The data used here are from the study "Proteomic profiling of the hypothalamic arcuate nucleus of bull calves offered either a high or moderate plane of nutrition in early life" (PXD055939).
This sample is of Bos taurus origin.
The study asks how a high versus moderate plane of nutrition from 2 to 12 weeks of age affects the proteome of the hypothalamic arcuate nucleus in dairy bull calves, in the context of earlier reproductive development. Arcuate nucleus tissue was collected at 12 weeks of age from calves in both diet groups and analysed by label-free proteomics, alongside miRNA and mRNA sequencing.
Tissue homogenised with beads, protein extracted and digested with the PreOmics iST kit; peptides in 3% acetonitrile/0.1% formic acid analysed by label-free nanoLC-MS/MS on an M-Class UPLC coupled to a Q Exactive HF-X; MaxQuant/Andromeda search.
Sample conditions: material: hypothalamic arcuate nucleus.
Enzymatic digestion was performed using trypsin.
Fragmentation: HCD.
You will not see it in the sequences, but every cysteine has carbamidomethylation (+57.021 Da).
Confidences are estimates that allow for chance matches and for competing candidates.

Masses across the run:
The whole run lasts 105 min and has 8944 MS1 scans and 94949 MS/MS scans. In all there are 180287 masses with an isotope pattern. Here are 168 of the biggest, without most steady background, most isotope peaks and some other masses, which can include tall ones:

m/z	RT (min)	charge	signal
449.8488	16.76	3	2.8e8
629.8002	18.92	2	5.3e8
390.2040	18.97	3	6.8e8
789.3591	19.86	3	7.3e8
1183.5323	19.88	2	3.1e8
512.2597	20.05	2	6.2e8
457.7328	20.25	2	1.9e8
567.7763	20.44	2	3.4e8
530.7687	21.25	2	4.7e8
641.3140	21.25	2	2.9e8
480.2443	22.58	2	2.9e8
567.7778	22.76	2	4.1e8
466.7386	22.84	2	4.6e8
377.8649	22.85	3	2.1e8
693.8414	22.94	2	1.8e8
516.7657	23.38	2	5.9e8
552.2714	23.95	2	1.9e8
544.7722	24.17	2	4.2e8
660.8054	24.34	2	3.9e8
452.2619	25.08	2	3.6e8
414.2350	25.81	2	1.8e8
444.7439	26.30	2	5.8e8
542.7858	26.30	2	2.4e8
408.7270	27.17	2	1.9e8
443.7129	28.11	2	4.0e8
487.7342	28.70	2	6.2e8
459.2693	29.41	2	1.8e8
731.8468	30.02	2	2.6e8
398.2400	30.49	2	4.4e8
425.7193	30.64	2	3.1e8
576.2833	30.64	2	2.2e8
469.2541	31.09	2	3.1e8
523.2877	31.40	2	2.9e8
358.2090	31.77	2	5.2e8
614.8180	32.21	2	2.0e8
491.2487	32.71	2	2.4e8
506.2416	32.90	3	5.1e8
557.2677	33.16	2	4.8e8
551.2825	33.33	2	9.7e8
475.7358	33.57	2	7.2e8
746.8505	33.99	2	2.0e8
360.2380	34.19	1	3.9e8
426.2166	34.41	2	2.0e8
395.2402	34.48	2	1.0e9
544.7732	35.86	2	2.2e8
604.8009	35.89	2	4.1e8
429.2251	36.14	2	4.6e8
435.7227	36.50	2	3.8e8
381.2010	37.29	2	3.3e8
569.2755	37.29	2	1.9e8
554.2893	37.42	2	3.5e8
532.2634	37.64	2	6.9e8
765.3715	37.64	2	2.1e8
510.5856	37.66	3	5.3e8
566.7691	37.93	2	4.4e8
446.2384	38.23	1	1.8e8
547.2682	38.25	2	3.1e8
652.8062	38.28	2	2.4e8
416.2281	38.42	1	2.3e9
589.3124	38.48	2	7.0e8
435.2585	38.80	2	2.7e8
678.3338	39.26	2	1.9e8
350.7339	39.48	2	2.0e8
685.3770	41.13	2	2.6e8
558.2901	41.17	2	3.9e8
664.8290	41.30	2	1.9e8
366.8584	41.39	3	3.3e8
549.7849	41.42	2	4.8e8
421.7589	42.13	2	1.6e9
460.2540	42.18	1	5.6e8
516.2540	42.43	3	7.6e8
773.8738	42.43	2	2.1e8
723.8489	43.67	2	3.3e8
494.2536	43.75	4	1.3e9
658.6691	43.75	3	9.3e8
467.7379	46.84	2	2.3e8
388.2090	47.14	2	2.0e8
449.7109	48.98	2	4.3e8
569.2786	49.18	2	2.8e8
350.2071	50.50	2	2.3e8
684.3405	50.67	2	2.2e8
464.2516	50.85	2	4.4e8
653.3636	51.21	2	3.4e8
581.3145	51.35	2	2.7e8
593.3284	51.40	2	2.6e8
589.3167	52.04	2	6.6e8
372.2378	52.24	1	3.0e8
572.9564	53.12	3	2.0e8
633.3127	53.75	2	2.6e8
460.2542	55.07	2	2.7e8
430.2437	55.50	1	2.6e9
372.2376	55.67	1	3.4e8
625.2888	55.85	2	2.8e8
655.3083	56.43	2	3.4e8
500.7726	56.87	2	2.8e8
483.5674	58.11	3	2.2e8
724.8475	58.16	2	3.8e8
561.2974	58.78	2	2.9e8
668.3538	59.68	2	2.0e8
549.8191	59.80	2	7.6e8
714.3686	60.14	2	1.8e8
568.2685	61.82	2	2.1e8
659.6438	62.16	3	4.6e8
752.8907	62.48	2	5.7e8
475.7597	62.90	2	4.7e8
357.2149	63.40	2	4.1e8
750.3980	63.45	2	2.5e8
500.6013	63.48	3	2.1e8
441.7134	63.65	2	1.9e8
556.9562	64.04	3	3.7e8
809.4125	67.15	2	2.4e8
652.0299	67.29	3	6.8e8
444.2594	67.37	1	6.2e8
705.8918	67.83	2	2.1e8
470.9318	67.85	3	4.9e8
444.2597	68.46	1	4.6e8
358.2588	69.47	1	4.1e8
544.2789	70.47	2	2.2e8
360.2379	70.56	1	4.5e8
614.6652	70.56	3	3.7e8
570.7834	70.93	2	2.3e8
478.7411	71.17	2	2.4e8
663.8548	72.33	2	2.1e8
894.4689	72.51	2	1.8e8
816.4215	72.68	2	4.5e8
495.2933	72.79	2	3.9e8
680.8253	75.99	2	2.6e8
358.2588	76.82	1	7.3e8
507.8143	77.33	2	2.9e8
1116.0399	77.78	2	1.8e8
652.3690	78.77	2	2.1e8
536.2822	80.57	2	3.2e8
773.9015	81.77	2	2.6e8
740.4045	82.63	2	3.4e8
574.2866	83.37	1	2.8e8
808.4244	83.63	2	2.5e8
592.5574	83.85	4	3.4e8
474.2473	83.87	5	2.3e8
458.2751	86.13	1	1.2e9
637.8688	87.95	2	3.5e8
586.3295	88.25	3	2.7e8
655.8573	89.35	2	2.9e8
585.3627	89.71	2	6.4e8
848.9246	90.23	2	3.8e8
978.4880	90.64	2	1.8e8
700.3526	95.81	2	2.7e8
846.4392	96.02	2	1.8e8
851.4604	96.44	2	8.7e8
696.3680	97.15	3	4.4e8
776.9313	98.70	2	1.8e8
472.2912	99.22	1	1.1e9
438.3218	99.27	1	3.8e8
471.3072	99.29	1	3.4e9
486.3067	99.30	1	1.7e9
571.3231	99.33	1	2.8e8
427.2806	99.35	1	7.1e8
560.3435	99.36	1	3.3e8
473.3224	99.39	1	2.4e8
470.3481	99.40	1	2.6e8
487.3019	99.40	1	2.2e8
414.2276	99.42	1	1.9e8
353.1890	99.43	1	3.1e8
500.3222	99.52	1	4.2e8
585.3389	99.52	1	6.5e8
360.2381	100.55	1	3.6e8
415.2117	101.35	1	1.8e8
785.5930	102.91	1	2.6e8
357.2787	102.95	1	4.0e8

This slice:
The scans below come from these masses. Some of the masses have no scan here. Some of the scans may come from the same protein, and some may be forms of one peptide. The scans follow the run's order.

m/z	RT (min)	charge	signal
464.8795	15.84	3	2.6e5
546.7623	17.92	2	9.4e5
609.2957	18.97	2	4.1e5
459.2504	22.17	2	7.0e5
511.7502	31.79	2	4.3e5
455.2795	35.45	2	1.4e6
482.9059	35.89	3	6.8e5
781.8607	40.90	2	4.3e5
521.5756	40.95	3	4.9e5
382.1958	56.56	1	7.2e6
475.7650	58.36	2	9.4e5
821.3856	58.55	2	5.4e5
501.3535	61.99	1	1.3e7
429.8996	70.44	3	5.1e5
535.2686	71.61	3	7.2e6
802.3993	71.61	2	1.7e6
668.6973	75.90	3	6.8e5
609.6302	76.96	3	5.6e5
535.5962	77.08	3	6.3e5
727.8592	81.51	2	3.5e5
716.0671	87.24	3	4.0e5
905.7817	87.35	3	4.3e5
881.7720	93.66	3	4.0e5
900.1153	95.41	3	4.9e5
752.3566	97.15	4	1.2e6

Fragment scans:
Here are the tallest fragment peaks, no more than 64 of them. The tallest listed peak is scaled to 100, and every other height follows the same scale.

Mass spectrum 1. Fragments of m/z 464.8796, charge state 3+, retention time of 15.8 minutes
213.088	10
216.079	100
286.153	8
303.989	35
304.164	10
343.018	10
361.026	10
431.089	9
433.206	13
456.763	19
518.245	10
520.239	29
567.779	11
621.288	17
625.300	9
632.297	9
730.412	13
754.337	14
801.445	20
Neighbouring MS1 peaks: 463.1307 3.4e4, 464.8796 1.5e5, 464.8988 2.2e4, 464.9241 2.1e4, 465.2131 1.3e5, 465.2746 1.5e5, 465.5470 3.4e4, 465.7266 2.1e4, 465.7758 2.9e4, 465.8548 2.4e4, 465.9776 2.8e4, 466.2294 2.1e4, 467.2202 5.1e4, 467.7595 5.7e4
Peaks accounted for: 286.15 y2-18 | 304.16 y2 | 433.21 y3 | 518.25 y8(2+) | 520.24 y4 | 567.78 y9(2+) | 621.29 y5 | 625.30 b5-18 | 632.30 y10(2+) | 754.34 b6-18
Best candidate: EEVREETSEER - near certain, 99%
Source protein: E3 ubiquitin-protein ligase RNF123 (RNF123, E1BL26)

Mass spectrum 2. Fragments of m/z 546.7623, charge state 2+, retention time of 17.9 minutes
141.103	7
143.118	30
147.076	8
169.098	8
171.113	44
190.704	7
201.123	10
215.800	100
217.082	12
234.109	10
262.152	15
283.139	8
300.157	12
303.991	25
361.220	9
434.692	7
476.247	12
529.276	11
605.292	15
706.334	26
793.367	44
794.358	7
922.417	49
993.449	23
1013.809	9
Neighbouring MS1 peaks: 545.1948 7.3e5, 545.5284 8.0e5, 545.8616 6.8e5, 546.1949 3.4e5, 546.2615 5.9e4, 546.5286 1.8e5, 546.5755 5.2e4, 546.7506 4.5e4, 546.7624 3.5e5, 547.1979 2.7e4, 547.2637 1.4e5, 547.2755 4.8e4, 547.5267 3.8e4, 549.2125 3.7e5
Peaks accounted for: 143.12 a2 | 171.11 b2 | 217.08 int ES | 262.15 y2 | 300.16 b3 | 361.22 y3 | 476.25 y4 | 605.29 y5 | 706.33 y6 | 793.37 y7 | 922.42 y8 | 993.45 y9
Best candidate: VAESTEDVSR - near certain, 99%
Source protein: Vacuolar protein sorting 13 homolog C (VPS13C, E1BPX1)

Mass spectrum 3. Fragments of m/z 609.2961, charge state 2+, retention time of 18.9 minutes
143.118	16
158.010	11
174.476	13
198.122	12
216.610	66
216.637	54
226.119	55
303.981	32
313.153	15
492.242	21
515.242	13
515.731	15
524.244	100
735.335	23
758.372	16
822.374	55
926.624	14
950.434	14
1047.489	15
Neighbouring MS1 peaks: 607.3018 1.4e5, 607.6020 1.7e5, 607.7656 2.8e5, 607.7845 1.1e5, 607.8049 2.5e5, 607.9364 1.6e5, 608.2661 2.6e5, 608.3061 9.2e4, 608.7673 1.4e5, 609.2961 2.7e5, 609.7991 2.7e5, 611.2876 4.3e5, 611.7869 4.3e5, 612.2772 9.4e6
Peaks accounted for: 143.12 a2 | 226.12 int PQ | 313.15 int PQS | 515.24 y9-18(2+) | 515.73 y9-17(2+) | 524.24 y9(2+) | 735.34 y6 | 758.37 y7-64 | 822.37 y7 | 950.43 y8 | 1047.49 y9
Best candidate: AVPQSPENM[Oxidation]TK - very likely, 90%
Source protein: Vacuolar protein sorting 13 homolog C (VPS13C, E1BPX1)

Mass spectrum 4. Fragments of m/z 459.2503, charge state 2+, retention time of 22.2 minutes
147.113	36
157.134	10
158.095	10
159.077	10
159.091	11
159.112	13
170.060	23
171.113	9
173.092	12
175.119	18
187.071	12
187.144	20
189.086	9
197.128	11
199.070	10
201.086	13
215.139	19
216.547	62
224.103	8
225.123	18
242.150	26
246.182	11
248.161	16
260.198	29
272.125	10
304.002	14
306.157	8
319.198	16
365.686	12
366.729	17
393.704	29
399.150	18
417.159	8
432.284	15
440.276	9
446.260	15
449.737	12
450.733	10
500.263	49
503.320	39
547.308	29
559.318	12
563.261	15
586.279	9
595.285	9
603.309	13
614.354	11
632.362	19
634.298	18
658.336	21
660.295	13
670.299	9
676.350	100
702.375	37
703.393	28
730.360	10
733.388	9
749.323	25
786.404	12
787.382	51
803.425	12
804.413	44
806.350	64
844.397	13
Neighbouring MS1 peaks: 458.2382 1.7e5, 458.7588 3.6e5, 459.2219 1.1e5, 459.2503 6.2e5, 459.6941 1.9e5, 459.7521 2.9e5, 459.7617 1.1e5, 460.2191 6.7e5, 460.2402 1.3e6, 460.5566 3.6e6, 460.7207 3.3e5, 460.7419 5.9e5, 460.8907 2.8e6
Peaks accounted for: 147.11 y1 | 225.12 b2-17 | 242.15 b2 | 260.20 y2 | 393.70 y7-18(2+) | 417.16 int ETGE | 446.26 y4 | 450.73 parent-17(2+) | 547.31 y5 | 658.34 y6-18 | 676.35 y6 | 786.40 y7-18 | 787.38 y7-17 | 804.41 y7
Best candidate: IQETGEIK - near certain, 99%
Source protein: Vacuolar protein sorting 13 homolog C (VPS13C, E1BPX1)

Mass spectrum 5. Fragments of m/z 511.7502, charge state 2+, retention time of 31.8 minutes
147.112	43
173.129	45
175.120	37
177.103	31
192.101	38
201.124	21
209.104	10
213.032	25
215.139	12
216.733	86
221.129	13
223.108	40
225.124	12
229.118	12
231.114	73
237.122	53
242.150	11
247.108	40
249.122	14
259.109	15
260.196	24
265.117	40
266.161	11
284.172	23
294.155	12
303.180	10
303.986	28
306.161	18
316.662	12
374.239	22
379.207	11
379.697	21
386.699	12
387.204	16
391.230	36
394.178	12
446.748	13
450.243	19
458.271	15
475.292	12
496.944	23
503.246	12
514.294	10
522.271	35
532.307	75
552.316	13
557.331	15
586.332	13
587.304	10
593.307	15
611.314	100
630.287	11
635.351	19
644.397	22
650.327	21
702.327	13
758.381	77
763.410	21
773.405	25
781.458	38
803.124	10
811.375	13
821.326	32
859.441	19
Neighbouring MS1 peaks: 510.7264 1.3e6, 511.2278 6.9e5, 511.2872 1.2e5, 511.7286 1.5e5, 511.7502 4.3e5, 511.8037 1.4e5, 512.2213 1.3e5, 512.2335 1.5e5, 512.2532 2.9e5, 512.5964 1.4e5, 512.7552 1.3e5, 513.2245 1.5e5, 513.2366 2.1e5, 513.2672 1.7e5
Peaks accounted for: 147.11 y1 | 237.12 a2 | 247.11 b2-18 | 249.12 y4-17(2+) | 265.12 b2 | 266.16 y2-18 | 284.17 y2 | 306.16 y5(2+) | 379.70 y6(2+) | 394.18 b3-18 | 593.31 y5-18 | 611.31 y5 | 758.38 y6
Best candidate: YTFPTEHK - near certain, 99%
Source protein: Guanine deaminase (GDA, A0AAA9S969)
Likely co-fragmented peptide: LQHAAELIK/2 at m/z 511.80, with 242.15 b2 | 260.20 y2 | 379.21 b3 | 450.24 b4 | 644.40 y6 | 650.33 b6 | 763.41 b7 | 781.46 y7

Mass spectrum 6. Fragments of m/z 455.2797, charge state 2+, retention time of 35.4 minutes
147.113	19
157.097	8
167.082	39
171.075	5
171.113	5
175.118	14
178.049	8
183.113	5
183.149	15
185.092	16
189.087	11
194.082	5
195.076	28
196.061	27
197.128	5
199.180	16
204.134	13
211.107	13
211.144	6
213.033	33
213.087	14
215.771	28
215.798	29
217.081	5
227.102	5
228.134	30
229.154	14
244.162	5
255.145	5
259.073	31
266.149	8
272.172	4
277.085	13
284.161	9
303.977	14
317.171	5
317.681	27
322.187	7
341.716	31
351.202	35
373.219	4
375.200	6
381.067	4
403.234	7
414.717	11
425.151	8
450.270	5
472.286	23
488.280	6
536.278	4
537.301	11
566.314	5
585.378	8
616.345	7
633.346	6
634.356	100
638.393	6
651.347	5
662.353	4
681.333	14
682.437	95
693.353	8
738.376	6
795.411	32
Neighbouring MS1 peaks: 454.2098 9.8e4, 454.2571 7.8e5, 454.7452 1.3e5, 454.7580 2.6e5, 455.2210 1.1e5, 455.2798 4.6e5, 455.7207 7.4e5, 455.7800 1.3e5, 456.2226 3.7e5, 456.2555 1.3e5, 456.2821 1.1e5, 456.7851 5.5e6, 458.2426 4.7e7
Peaks accounted for: 175.12 y1 | 211.11 b2-17 | 228.13 b2 | 255.15 y2-17 | 272.17 y2 | 341.72 y6(2+) | 373.22 y3 | 472.29 y4 | 585.38 y5 | 638.39 b6 | 682.44 y6
Best candidate: VQPIVTPR - near certain, 99%
Source protein: Guanine deaminase (GDA, A0AAA9S969)
Likely co-fragmented peptide: EM[Oxidation]PSVFGK/2 at m/z 455.72, with 147.11 y1 | 204.13 y2 | 277.09 b2 | 351.20 y3 | 450.27 y4 | 537.30 y5 | 634.36 y6

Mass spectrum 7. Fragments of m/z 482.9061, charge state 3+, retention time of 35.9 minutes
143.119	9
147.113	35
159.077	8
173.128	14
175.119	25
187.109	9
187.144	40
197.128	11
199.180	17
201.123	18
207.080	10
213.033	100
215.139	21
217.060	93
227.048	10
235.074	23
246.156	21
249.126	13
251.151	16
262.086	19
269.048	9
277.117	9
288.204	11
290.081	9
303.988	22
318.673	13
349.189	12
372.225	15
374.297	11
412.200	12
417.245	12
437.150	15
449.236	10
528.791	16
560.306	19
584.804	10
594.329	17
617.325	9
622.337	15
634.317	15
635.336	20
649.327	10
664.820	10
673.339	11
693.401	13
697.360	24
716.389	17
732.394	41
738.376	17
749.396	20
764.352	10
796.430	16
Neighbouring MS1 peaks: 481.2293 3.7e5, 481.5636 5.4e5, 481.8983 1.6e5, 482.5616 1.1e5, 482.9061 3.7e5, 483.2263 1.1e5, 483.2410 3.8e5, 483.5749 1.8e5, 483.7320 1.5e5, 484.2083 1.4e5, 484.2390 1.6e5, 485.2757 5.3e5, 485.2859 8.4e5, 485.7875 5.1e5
Peaks accounted for: 147.11 y1 | 262.09 b2 | 349.19 y6(2+) | 372.23 y3 | 528.79 y9(2+) | 560.31 y5 | 584.80 y10-17(2+) | 664.82 y11-17(2+) | 673.34 y11(2+) | 697.36 y6 | 796.43 y7
Best candidate: TCEFIVHSTPQK - near certain, 99%
Source protein: Vacuolar protein sorting-associated protein 26C (VPS26C, A0AAA9TER0)

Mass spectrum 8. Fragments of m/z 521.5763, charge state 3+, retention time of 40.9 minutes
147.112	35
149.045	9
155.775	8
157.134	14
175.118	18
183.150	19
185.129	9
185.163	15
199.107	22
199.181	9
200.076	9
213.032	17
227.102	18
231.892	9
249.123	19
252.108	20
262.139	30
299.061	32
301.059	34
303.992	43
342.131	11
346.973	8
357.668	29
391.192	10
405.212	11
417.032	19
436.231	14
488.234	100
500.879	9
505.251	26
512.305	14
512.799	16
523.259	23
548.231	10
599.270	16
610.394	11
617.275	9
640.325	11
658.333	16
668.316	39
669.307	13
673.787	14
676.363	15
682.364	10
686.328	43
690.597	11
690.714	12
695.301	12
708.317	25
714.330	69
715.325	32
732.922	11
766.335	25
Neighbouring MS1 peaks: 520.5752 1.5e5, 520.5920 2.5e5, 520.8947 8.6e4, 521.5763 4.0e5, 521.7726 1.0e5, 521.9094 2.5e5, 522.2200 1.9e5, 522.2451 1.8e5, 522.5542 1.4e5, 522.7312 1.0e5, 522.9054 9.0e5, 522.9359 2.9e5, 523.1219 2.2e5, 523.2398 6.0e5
Peaks accounted for: 147.11 y1 | 157.13 int LA-28 | 185.13 int LA | 199.11 int PE-28 | 227.10 int PE | 252.11 b2 | 262.14 y2 | 342.13 int PED | 357.67 y6(2+) | 436.23 b4 | 488.23 y4 | 505.25 b5-18 | 523.26 b5 | 599.27 y5-18 | 617.28 y5 | 658.33 a6 | 668.32 b6-18 | 686.33 b6 | 714.33 y6
Best candidate: HNLASYYPEPEDK - near certain, 99%
Source protein: Malic enzyme (ME3, A0AAA9S9H4)

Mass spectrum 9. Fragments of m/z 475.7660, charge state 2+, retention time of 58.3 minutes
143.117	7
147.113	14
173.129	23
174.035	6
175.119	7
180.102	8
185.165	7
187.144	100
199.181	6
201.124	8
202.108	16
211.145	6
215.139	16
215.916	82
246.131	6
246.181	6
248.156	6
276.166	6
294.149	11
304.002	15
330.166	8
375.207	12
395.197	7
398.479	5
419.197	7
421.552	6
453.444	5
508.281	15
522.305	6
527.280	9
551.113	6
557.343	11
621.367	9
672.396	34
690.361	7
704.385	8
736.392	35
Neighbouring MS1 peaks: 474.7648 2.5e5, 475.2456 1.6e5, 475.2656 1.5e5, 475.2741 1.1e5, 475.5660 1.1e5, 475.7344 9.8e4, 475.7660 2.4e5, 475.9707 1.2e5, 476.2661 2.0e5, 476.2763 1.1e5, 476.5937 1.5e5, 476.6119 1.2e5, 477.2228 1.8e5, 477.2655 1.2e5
Peaks accounted for: 147.11 y1 | 187.14 a2 | 215.14 b2 | 246.13 y4-17(2+) | 294.15 y2 | 330.17 b3 | 395.20 y3 | 508.28 y4 | 621.37 y5 | 672.40 y6-64 | 736.39 y6
Best candidate: TLDLLTM[Oxidation]K - near certain, 99%
Source protein: Septin-10 (SEPTIN10, Q2KJB1)

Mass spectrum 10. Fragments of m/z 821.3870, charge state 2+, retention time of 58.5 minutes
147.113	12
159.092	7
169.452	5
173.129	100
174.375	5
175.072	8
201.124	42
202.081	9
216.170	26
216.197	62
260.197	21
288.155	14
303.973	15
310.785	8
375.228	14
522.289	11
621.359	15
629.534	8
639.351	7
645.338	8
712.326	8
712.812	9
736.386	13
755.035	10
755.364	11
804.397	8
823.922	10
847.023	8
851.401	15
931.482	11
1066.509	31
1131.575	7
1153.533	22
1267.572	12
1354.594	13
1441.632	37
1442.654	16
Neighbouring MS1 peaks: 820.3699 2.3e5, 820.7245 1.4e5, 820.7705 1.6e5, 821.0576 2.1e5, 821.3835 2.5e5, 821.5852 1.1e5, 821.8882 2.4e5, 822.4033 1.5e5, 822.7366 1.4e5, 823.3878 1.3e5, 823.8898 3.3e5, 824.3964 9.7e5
Peaks accounted for: 147.11 y1 | 173.13 a2 | 175.07 int SS | 201.12 b2 | 202.08 int SN | 260.20 y2 | 288.16 b3 | 375.23 y3 | 522.29 y4 | 621.36 y5 | 712.33 y13-18(2+) | 712.81 y13-17(2+) | 736.39 y6 | 851.40 y7 | 1066.51 y9 | 1153.53 y10 | 1267.57 y11 | 1354.59 y12 | 1441.63 y13
Best candidate: TVSSNSSQDDVFDLK - near certain, 99%
Source protein: Vacuolar protein sorting 13 homolog C (VPS13C, E1BPX1)

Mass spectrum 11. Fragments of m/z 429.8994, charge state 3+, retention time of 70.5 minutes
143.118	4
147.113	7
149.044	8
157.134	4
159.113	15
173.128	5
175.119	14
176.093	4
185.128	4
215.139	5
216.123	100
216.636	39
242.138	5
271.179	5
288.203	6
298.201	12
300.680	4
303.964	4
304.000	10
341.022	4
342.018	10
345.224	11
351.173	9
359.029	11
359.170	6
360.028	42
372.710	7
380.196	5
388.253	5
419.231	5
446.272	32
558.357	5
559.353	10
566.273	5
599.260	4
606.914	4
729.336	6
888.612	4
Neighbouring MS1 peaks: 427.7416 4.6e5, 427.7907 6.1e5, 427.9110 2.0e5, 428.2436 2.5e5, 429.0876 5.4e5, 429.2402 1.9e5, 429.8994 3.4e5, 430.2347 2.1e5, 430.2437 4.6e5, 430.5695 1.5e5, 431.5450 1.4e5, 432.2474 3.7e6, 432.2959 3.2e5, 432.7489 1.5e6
Peaks accounted for: 175.12 y1 | 215.14 a2 | 271.18 y2-17 | 288.20 y2 | 345.22 y3 | 380.20 b3 | 446.27 y4 | 559.35 y5 | 566.27 b4 | 729.34 b5
Best candidate: LEHWYITGLR - near certain, 99%
Source protein: Vacuolar protein sorting 13 homolog C (VPS13C, E1BPX1)

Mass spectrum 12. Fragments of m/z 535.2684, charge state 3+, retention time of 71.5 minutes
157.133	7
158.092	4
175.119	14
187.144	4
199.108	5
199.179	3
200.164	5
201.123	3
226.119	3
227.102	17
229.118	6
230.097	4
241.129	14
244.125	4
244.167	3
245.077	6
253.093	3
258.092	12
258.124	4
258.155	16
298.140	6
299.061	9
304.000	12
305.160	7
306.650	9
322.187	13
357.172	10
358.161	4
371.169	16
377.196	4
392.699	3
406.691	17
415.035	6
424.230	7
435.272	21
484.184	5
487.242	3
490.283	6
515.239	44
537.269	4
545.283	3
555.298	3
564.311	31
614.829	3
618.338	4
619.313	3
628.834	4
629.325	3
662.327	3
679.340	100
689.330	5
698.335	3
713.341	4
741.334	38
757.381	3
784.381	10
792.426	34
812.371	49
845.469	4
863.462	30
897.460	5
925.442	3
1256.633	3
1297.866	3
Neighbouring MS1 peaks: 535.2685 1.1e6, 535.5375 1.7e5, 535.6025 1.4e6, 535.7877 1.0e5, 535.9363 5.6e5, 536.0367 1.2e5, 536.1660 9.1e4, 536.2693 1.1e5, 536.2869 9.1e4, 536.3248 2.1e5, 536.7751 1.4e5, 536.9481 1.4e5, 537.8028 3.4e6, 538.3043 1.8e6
Peaks accounted for: 158.09 y1-17 | 175.12 y1 | 199.11 int PE-28 | 201.12 int ID-28 | 227.10 int PE | 229.12 int ID | 230.10 int PC-28 | 241.13 b2-17 | 245.08 int DE | 258.09 int PC | 258.12 b4(2+) | 258.16 b2 | 298.14 b5-17(2+) | 305.16 y2-17 | 306.65 b5(2+) | 322.19 y2 | 358.16 int IDE | 371.17 b6(2+) | 406.69 b7(2+) | 435.27 y3 | 484.18 int PCPE | 487.24 a4 | 515.24 b4 | 545.28 y9(2+) | 564.31 y4 | 679.34 y5 | 713.34 a6 | 741.33 b6 | 784.38 a7 | 792.43 y6 | 812.37 b7 | 863.46 y7
Best candidate: TRPCPEAIDEIFR - near certain, 99%
Source protein: CD9 antigen (CD9, P30932)

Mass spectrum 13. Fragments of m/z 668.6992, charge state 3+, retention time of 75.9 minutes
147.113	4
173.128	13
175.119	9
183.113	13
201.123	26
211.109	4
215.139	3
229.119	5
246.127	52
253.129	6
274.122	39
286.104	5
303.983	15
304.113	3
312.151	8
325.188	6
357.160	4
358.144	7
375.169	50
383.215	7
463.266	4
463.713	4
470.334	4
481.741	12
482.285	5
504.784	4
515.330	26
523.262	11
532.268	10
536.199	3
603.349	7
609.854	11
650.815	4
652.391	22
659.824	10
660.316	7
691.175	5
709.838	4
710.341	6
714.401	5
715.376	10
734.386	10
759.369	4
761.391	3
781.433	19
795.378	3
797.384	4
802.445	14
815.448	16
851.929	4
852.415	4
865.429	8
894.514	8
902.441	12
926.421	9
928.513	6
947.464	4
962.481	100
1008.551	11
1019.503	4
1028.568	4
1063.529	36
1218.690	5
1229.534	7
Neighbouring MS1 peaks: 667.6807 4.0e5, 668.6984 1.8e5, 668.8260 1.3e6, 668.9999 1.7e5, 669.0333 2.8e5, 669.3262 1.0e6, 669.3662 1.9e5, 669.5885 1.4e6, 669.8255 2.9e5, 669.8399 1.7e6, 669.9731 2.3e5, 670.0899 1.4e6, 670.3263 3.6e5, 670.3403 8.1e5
Peaks accounted for: 147.11 y1 | 325.19 b4 | 470.33 y4 | 714.40 y6 | 715.38 y13(2+) | 759.37 b15-17(2+) | 802.45 b8 | 815.45 y7 | 1028.57 y9
Best candidate: GGPLHIINSSNVTDEPLLK - very likely, 90%
Source protein: Vacuolar protein sorting 13 homolog C (VPS13C, E1BPX1)
Likely co-fragmented peptide: CLTPMMSEVIR/2 at m/z 668.83, with 175.12 y1 | 274.12 b2 | 375.17 b3 | 603.35 y5 | 734.39 y6 | 865.43 y7 | 962.48 y8 | 1063.53 y9

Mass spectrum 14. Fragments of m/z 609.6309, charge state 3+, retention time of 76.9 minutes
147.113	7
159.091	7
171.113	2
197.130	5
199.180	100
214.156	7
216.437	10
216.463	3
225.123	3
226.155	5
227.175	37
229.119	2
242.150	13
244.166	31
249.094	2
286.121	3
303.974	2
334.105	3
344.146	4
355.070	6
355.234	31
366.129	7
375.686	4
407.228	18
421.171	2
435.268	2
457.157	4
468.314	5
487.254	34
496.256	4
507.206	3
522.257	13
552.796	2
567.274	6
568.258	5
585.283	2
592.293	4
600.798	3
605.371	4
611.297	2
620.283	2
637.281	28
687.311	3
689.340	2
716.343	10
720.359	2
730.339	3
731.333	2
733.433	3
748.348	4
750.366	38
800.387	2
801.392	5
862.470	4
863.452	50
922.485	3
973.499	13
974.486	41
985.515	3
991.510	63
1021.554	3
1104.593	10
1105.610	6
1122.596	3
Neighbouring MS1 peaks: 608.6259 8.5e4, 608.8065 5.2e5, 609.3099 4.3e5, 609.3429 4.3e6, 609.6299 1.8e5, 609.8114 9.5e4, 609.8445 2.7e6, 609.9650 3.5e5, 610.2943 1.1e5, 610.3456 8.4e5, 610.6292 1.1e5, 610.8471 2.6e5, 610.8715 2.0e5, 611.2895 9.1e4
Peaks accounted for: 147.11 y1 | 159.09 imm. W | 611.30 b6 | 716.34 y6
Best candidate: GHLATMLNSWPEDDIK - toss-up, 55%; something unlisted - toss-up, 45%
Source protein: Malic enzyme (ME3, A0AAA9S9H4), if the peptide is right
Likely co-fragmented peptide: IIQLLDDYPK/2 at m/z 609.34, with 227.18 b2 | 244.17 y2 | 355.23 b3 | 407.23 y3 | 522.26 y4 | 637.28 y5 | 750.37 y6 | 863.45 y7 | 991.51 y8 | 1104.59 y9

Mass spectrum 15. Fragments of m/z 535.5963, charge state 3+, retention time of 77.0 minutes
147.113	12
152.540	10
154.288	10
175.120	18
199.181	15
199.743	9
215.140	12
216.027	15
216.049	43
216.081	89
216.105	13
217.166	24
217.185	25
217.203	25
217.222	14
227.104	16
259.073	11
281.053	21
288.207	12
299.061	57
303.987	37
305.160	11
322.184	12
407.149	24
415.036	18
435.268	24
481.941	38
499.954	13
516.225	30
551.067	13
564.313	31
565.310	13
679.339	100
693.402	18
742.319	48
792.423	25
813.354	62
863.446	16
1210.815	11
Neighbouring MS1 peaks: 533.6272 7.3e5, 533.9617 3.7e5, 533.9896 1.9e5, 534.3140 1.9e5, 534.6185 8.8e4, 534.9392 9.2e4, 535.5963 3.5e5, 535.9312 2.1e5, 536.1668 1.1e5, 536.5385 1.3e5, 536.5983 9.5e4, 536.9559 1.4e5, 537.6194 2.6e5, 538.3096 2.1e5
Peaks accounted for: -
Best candidate: no peptide assigned

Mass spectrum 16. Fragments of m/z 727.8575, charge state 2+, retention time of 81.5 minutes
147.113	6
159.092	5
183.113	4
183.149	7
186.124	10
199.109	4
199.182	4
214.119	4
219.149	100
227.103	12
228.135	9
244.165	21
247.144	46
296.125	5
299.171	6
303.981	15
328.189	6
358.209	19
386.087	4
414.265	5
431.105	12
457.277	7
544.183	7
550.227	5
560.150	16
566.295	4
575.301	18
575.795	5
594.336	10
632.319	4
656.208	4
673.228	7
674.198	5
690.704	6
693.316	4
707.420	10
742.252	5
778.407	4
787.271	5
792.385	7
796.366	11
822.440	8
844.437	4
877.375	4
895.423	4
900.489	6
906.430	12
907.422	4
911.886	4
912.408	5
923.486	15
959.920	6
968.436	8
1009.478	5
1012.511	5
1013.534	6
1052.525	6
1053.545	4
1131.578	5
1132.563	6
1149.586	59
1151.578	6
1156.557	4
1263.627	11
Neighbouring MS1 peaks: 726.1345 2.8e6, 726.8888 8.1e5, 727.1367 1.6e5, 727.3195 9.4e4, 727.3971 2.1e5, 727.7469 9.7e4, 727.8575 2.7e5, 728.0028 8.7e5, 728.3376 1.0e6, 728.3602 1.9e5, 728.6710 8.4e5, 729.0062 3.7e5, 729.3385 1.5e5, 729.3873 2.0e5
Peaks accounted for: 147.11 y1 | 228.14 b2 | 299.17 b3 | 550.23 y4 | 796.37 y6 | 1009.48 y8 | 1156.56 y9
Best candidate: LNAFNVFVCDQK - very likely, 90%
Source protein: Vacuolar protein sorting 13 homolog C (VPS13C, E1BPX1)

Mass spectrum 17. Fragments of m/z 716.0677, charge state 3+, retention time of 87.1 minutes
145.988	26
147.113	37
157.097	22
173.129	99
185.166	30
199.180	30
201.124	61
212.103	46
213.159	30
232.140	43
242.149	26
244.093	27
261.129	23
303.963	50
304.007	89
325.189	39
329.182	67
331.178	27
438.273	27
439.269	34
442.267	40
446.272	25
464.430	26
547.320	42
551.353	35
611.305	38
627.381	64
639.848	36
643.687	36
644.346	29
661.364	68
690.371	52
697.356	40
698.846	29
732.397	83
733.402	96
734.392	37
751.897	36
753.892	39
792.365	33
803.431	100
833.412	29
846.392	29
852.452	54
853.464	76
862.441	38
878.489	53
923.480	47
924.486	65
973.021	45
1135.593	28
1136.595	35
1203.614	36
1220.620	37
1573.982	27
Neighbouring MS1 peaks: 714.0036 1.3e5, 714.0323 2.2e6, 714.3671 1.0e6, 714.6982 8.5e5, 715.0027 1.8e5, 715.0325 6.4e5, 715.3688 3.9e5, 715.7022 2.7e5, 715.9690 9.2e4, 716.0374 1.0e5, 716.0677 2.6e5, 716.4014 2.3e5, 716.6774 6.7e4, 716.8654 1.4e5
Peaks accounted for: 147.11 y1 | 173.13 a2 | 201.12 b2 | 329.18 b3 | 442.27 b4 | 627.38 y6 | 639.85 y12(2+) | 697.36 y13(2+) | 751.90 b14-17(2+) | 753.89 y14(2+) | 803.43 y15(2+) | 878.49 y8
Best candidate: SLQLVVLDADTINHPAQLAK - near certain, 99%
Source protein: Voltage-dependent L-type calcium channel subunit beta-3 (CACNB3, Q9MZL3)

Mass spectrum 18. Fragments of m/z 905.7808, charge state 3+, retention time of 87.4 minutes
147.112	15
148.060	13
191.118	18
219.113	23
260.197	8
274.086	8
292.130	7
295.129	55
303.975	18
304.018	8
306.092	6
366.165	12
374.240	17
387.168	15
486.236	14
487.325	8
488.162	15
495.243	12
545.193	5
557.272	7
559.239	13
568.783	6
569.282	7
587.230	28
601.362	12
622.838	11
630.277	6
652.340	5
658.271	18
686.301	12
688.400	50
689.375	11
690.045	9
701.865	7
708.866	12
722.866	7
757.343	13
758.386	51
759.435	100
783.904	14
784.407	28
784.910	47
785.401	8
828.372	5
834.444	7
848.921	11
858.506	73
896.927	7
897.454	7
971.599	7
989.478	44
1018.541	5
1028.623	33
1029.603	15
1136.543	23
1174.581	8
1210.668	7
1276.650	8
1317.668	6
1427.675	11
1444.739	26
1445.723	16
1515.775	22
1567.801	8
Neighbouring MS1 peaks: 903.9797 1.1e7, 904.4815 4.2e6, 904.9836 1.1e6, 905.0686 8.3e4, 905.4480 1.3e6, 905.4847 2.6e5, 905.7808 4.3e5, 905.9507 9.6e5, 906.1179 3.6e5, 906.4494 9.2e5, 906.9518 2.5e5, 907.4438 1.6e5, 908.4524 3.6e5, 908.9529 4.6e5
Peaks accounted for: 147.11 y1 | 486.24 y9-18(2+) | 495.24 y9(2+) | 568.78 y10(2+) | 569.28 y10(2+) 13C | 758.39 b7-18 | 989.48 y9 | 1136.54 y10 | 1174.58 b11 | 1427.68 y12
Best candidate: LM[Oxidation]SELVSNGVQIYQFPTDDETIAK picked at isotope +1 - toss-up, 50%; something unlisted - toss-up, 50%
Source protein: Septin-10 (SEPTIN10, Q2KJB1), if the peptide is right

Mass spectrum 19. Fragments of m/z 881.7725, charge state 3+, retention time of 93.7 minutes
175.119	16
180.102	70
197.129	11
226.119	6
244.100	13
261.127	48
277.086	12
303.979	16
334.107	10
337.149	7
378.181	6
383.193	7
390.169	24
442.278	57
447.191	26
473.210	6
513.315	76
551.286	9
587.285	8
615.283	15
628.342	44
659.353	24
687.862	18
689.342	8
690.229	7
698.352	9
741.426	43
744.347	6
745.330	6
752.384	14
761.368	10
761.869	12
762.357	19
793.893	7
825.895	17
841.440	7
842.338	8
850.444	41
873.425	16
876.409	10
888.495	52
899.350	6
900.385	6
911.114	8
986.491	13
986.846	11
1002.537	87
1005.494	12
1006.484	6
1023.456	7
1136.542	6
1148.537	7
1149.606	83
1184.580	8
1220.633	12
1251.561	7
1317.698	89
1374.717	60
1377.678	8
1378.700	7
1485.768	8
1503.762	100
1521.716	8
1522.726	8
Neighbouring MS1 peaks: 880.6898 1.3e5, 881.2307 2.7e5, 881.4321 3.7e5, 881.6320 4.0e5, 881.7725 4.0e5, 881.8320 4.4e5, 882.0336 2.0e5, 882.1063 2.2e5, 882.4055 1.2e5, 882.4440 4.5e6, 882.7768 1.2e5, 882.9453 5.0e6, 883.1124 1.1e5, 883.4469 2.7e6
Peaks accounted for: -
Best candidate: unassigned

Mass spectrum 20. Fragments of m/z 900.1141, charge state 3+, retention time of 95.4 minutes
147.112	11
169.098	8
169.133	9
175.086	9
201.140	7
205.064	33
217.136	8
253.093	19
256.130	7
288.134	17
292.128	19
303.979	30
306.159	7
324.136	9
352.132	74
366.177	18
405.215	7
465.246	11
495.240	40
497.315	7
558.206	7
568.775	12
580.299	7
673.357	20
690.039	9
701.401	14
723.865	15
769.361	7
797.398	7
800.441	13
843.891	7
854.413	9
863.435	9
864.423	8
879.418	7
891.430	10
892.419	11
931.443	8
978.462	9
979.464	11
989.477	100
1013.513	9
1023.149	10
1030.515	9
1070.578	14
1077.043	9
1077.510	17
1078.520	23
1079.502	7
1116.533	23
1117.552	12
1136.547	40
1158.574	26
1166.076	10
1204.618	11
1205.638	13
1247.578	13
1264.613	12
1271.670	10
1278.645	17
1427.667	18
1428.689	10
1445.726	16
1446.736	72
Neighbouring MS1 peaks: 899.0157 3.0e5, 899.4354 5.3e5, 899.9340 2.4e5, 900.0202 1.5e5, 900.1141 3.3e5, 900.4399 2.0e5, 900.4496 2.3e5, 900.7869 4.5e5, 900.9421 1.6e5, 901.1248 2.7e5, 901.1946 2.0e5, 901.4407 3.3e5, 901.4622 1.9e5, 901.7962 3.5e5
Peaks accounted for: 147.11 y1 | 217.14 a2 | 405.22 int QIY | 495.24 y9(2+) | 558.21 int PTDDE | 568.78 y10(2+) | 673.36 b6 | 892.42 y8 | 931.44 b9 | 989.48 y9 | 1030.52 b10 | 1136.55 y10 | 1158.57 b11 | 1247.58 y11-17 | 1264.61 y11 | 1271.67 b12 | 1427.67 y12
Best candidate: LMSELVSNGVQIYQFPTDDETIAK - very likely, 90%
Source protein: Septin-10 (SEPTIN10, Q2KJB1)

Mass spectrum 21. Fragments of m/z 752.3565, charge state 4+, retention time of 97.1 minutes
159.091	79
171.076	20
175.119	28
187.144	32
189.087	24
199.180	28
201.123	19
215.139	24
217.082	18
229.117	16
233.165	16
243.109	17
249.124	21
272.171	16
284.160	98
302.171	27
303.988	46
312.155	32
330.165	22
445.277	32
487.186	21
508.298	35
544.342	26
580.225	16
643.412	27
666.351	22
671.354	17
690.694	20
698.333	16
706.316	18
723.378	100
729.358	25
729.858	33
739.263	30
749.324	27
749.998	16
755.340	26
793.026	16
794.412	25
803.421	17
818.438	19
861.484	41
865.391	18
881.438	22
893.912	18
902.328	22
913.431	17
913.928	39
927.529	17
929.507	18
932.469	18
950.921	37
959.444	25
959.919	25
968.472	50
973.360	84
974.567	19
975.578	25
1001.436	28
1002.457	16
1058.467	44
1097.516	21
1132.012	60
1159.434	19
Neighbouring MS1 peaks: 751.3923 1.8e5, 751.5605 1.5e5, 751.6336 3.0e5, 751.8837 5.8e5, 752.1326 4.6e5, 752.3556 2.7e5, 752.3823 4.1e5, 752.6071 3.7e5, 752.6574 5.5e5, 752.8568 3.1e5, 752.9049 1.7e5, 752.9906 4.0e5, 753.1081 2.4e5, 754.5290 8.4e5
Peaks accounted for: 171.08 b2-18 | 175.12 y1 | 189.09 b2 | 284.16 b3-18 | 302.17 b3 | 312.16 int IDT-18 | 330.17 int IDT | 508.30 y4 | 671.35 y5 | 698.33 y11(2+) | 818.44 y6 | 893.91 y14(2+) | 950.92 y15(2+) | 1001.44 y16(2+) | 1058.47 y17(2+) | 1132.01 y18(2+)
Best candidate: STLIDTLFNTNFEDHESSHFYPHVR - near certain, 99%
Source protein: Septin-10 (SEPTIN10, Q2KJB1)

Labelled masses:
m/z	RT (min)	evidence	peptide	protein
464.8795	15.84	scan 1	EEVREETSEER	RNF123
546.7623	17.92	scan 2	VAESTEDVSR	VPS13C
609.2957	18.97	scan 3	AVPQSPENM[Oxidation]TK	VPS13C
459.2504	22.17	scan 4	IQETGEIK	VPS13C
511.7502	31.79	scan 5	YTFPTEHK	GDA
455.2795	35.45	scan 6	VQPIVTPR	GDA
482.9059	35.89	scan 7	TCEFIVHSTPQK	VPS26C
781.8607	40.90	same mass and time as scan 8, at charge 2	HNLASYYPEPEDK	ME3
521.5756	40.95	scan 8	HNLASYYPEPEDK	ME3
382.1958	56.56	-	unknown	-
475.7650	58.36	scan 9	TLDLLTM[Oxidation]K	SEPTIN10
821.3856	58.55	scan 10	TVSSNSSQDDVFDLK	VPS13C
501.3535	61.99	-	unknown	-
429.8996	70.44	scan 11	LEHWYITGLR	VPS13C
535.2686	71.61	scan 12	TRPCPEAIDEIFR	CD9
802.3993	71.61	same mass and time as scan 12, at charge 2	TRPCPEAIDEIFR	CD9
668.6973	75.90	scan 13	GGPLHIINSSNVTDEPLLK	VPS13C
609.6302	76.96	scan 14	GHLATMLNSWPEDDIK (uncertain)	ME3, if the peptide is right
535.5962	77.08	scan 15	unknown	-
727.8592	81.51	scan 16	LNAFNVFVCDQK	VPS13C
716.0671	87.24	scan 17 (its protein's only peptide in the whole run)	SLQLVVLDADTINHPAQLAK	CACNB3 (rests on one peptide)
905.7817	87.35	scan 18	LM[Oxidation]SELVSNGVQIYQFPTDDETIAK picked at isotope +1 (uncertain)	SEPTIN10, if the peptide is right
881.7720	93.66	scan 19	unknown	-
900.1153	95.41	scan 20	LMSELVSNGVQIYQFPTDDETIAK	SEPTIN10
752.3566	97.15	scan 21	STLIDTLFNTNFEDHESSHFYPHVR	SEPTIN10

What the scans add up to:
- Scans 2, 3, 4, 10, 11, 13 and 16: 7 peptides of Vacuolar protein sorting 13 homolog C (VPS13C, E1BPX1). These scans cover residues 579-588, 1385-1392, 1490-1508, 1585-1599, 1604-1615, 2065-2075 and 3584-3593 of its 3753 residues.
- Scans 5 and 6: 2 peptides of Guanine deaminase (GDA, A0AAA9S969). These scans cover residues 106-113 and 206-213 of its 454 residues.
- Scans 9, 20 and 21: 3 peptides of Septin-10 (SEPTIN10, Q2KJB1). These scans cover residues 79-103, 187-194 and 224-247 of its 453 residues. Scan 18 may belong here too.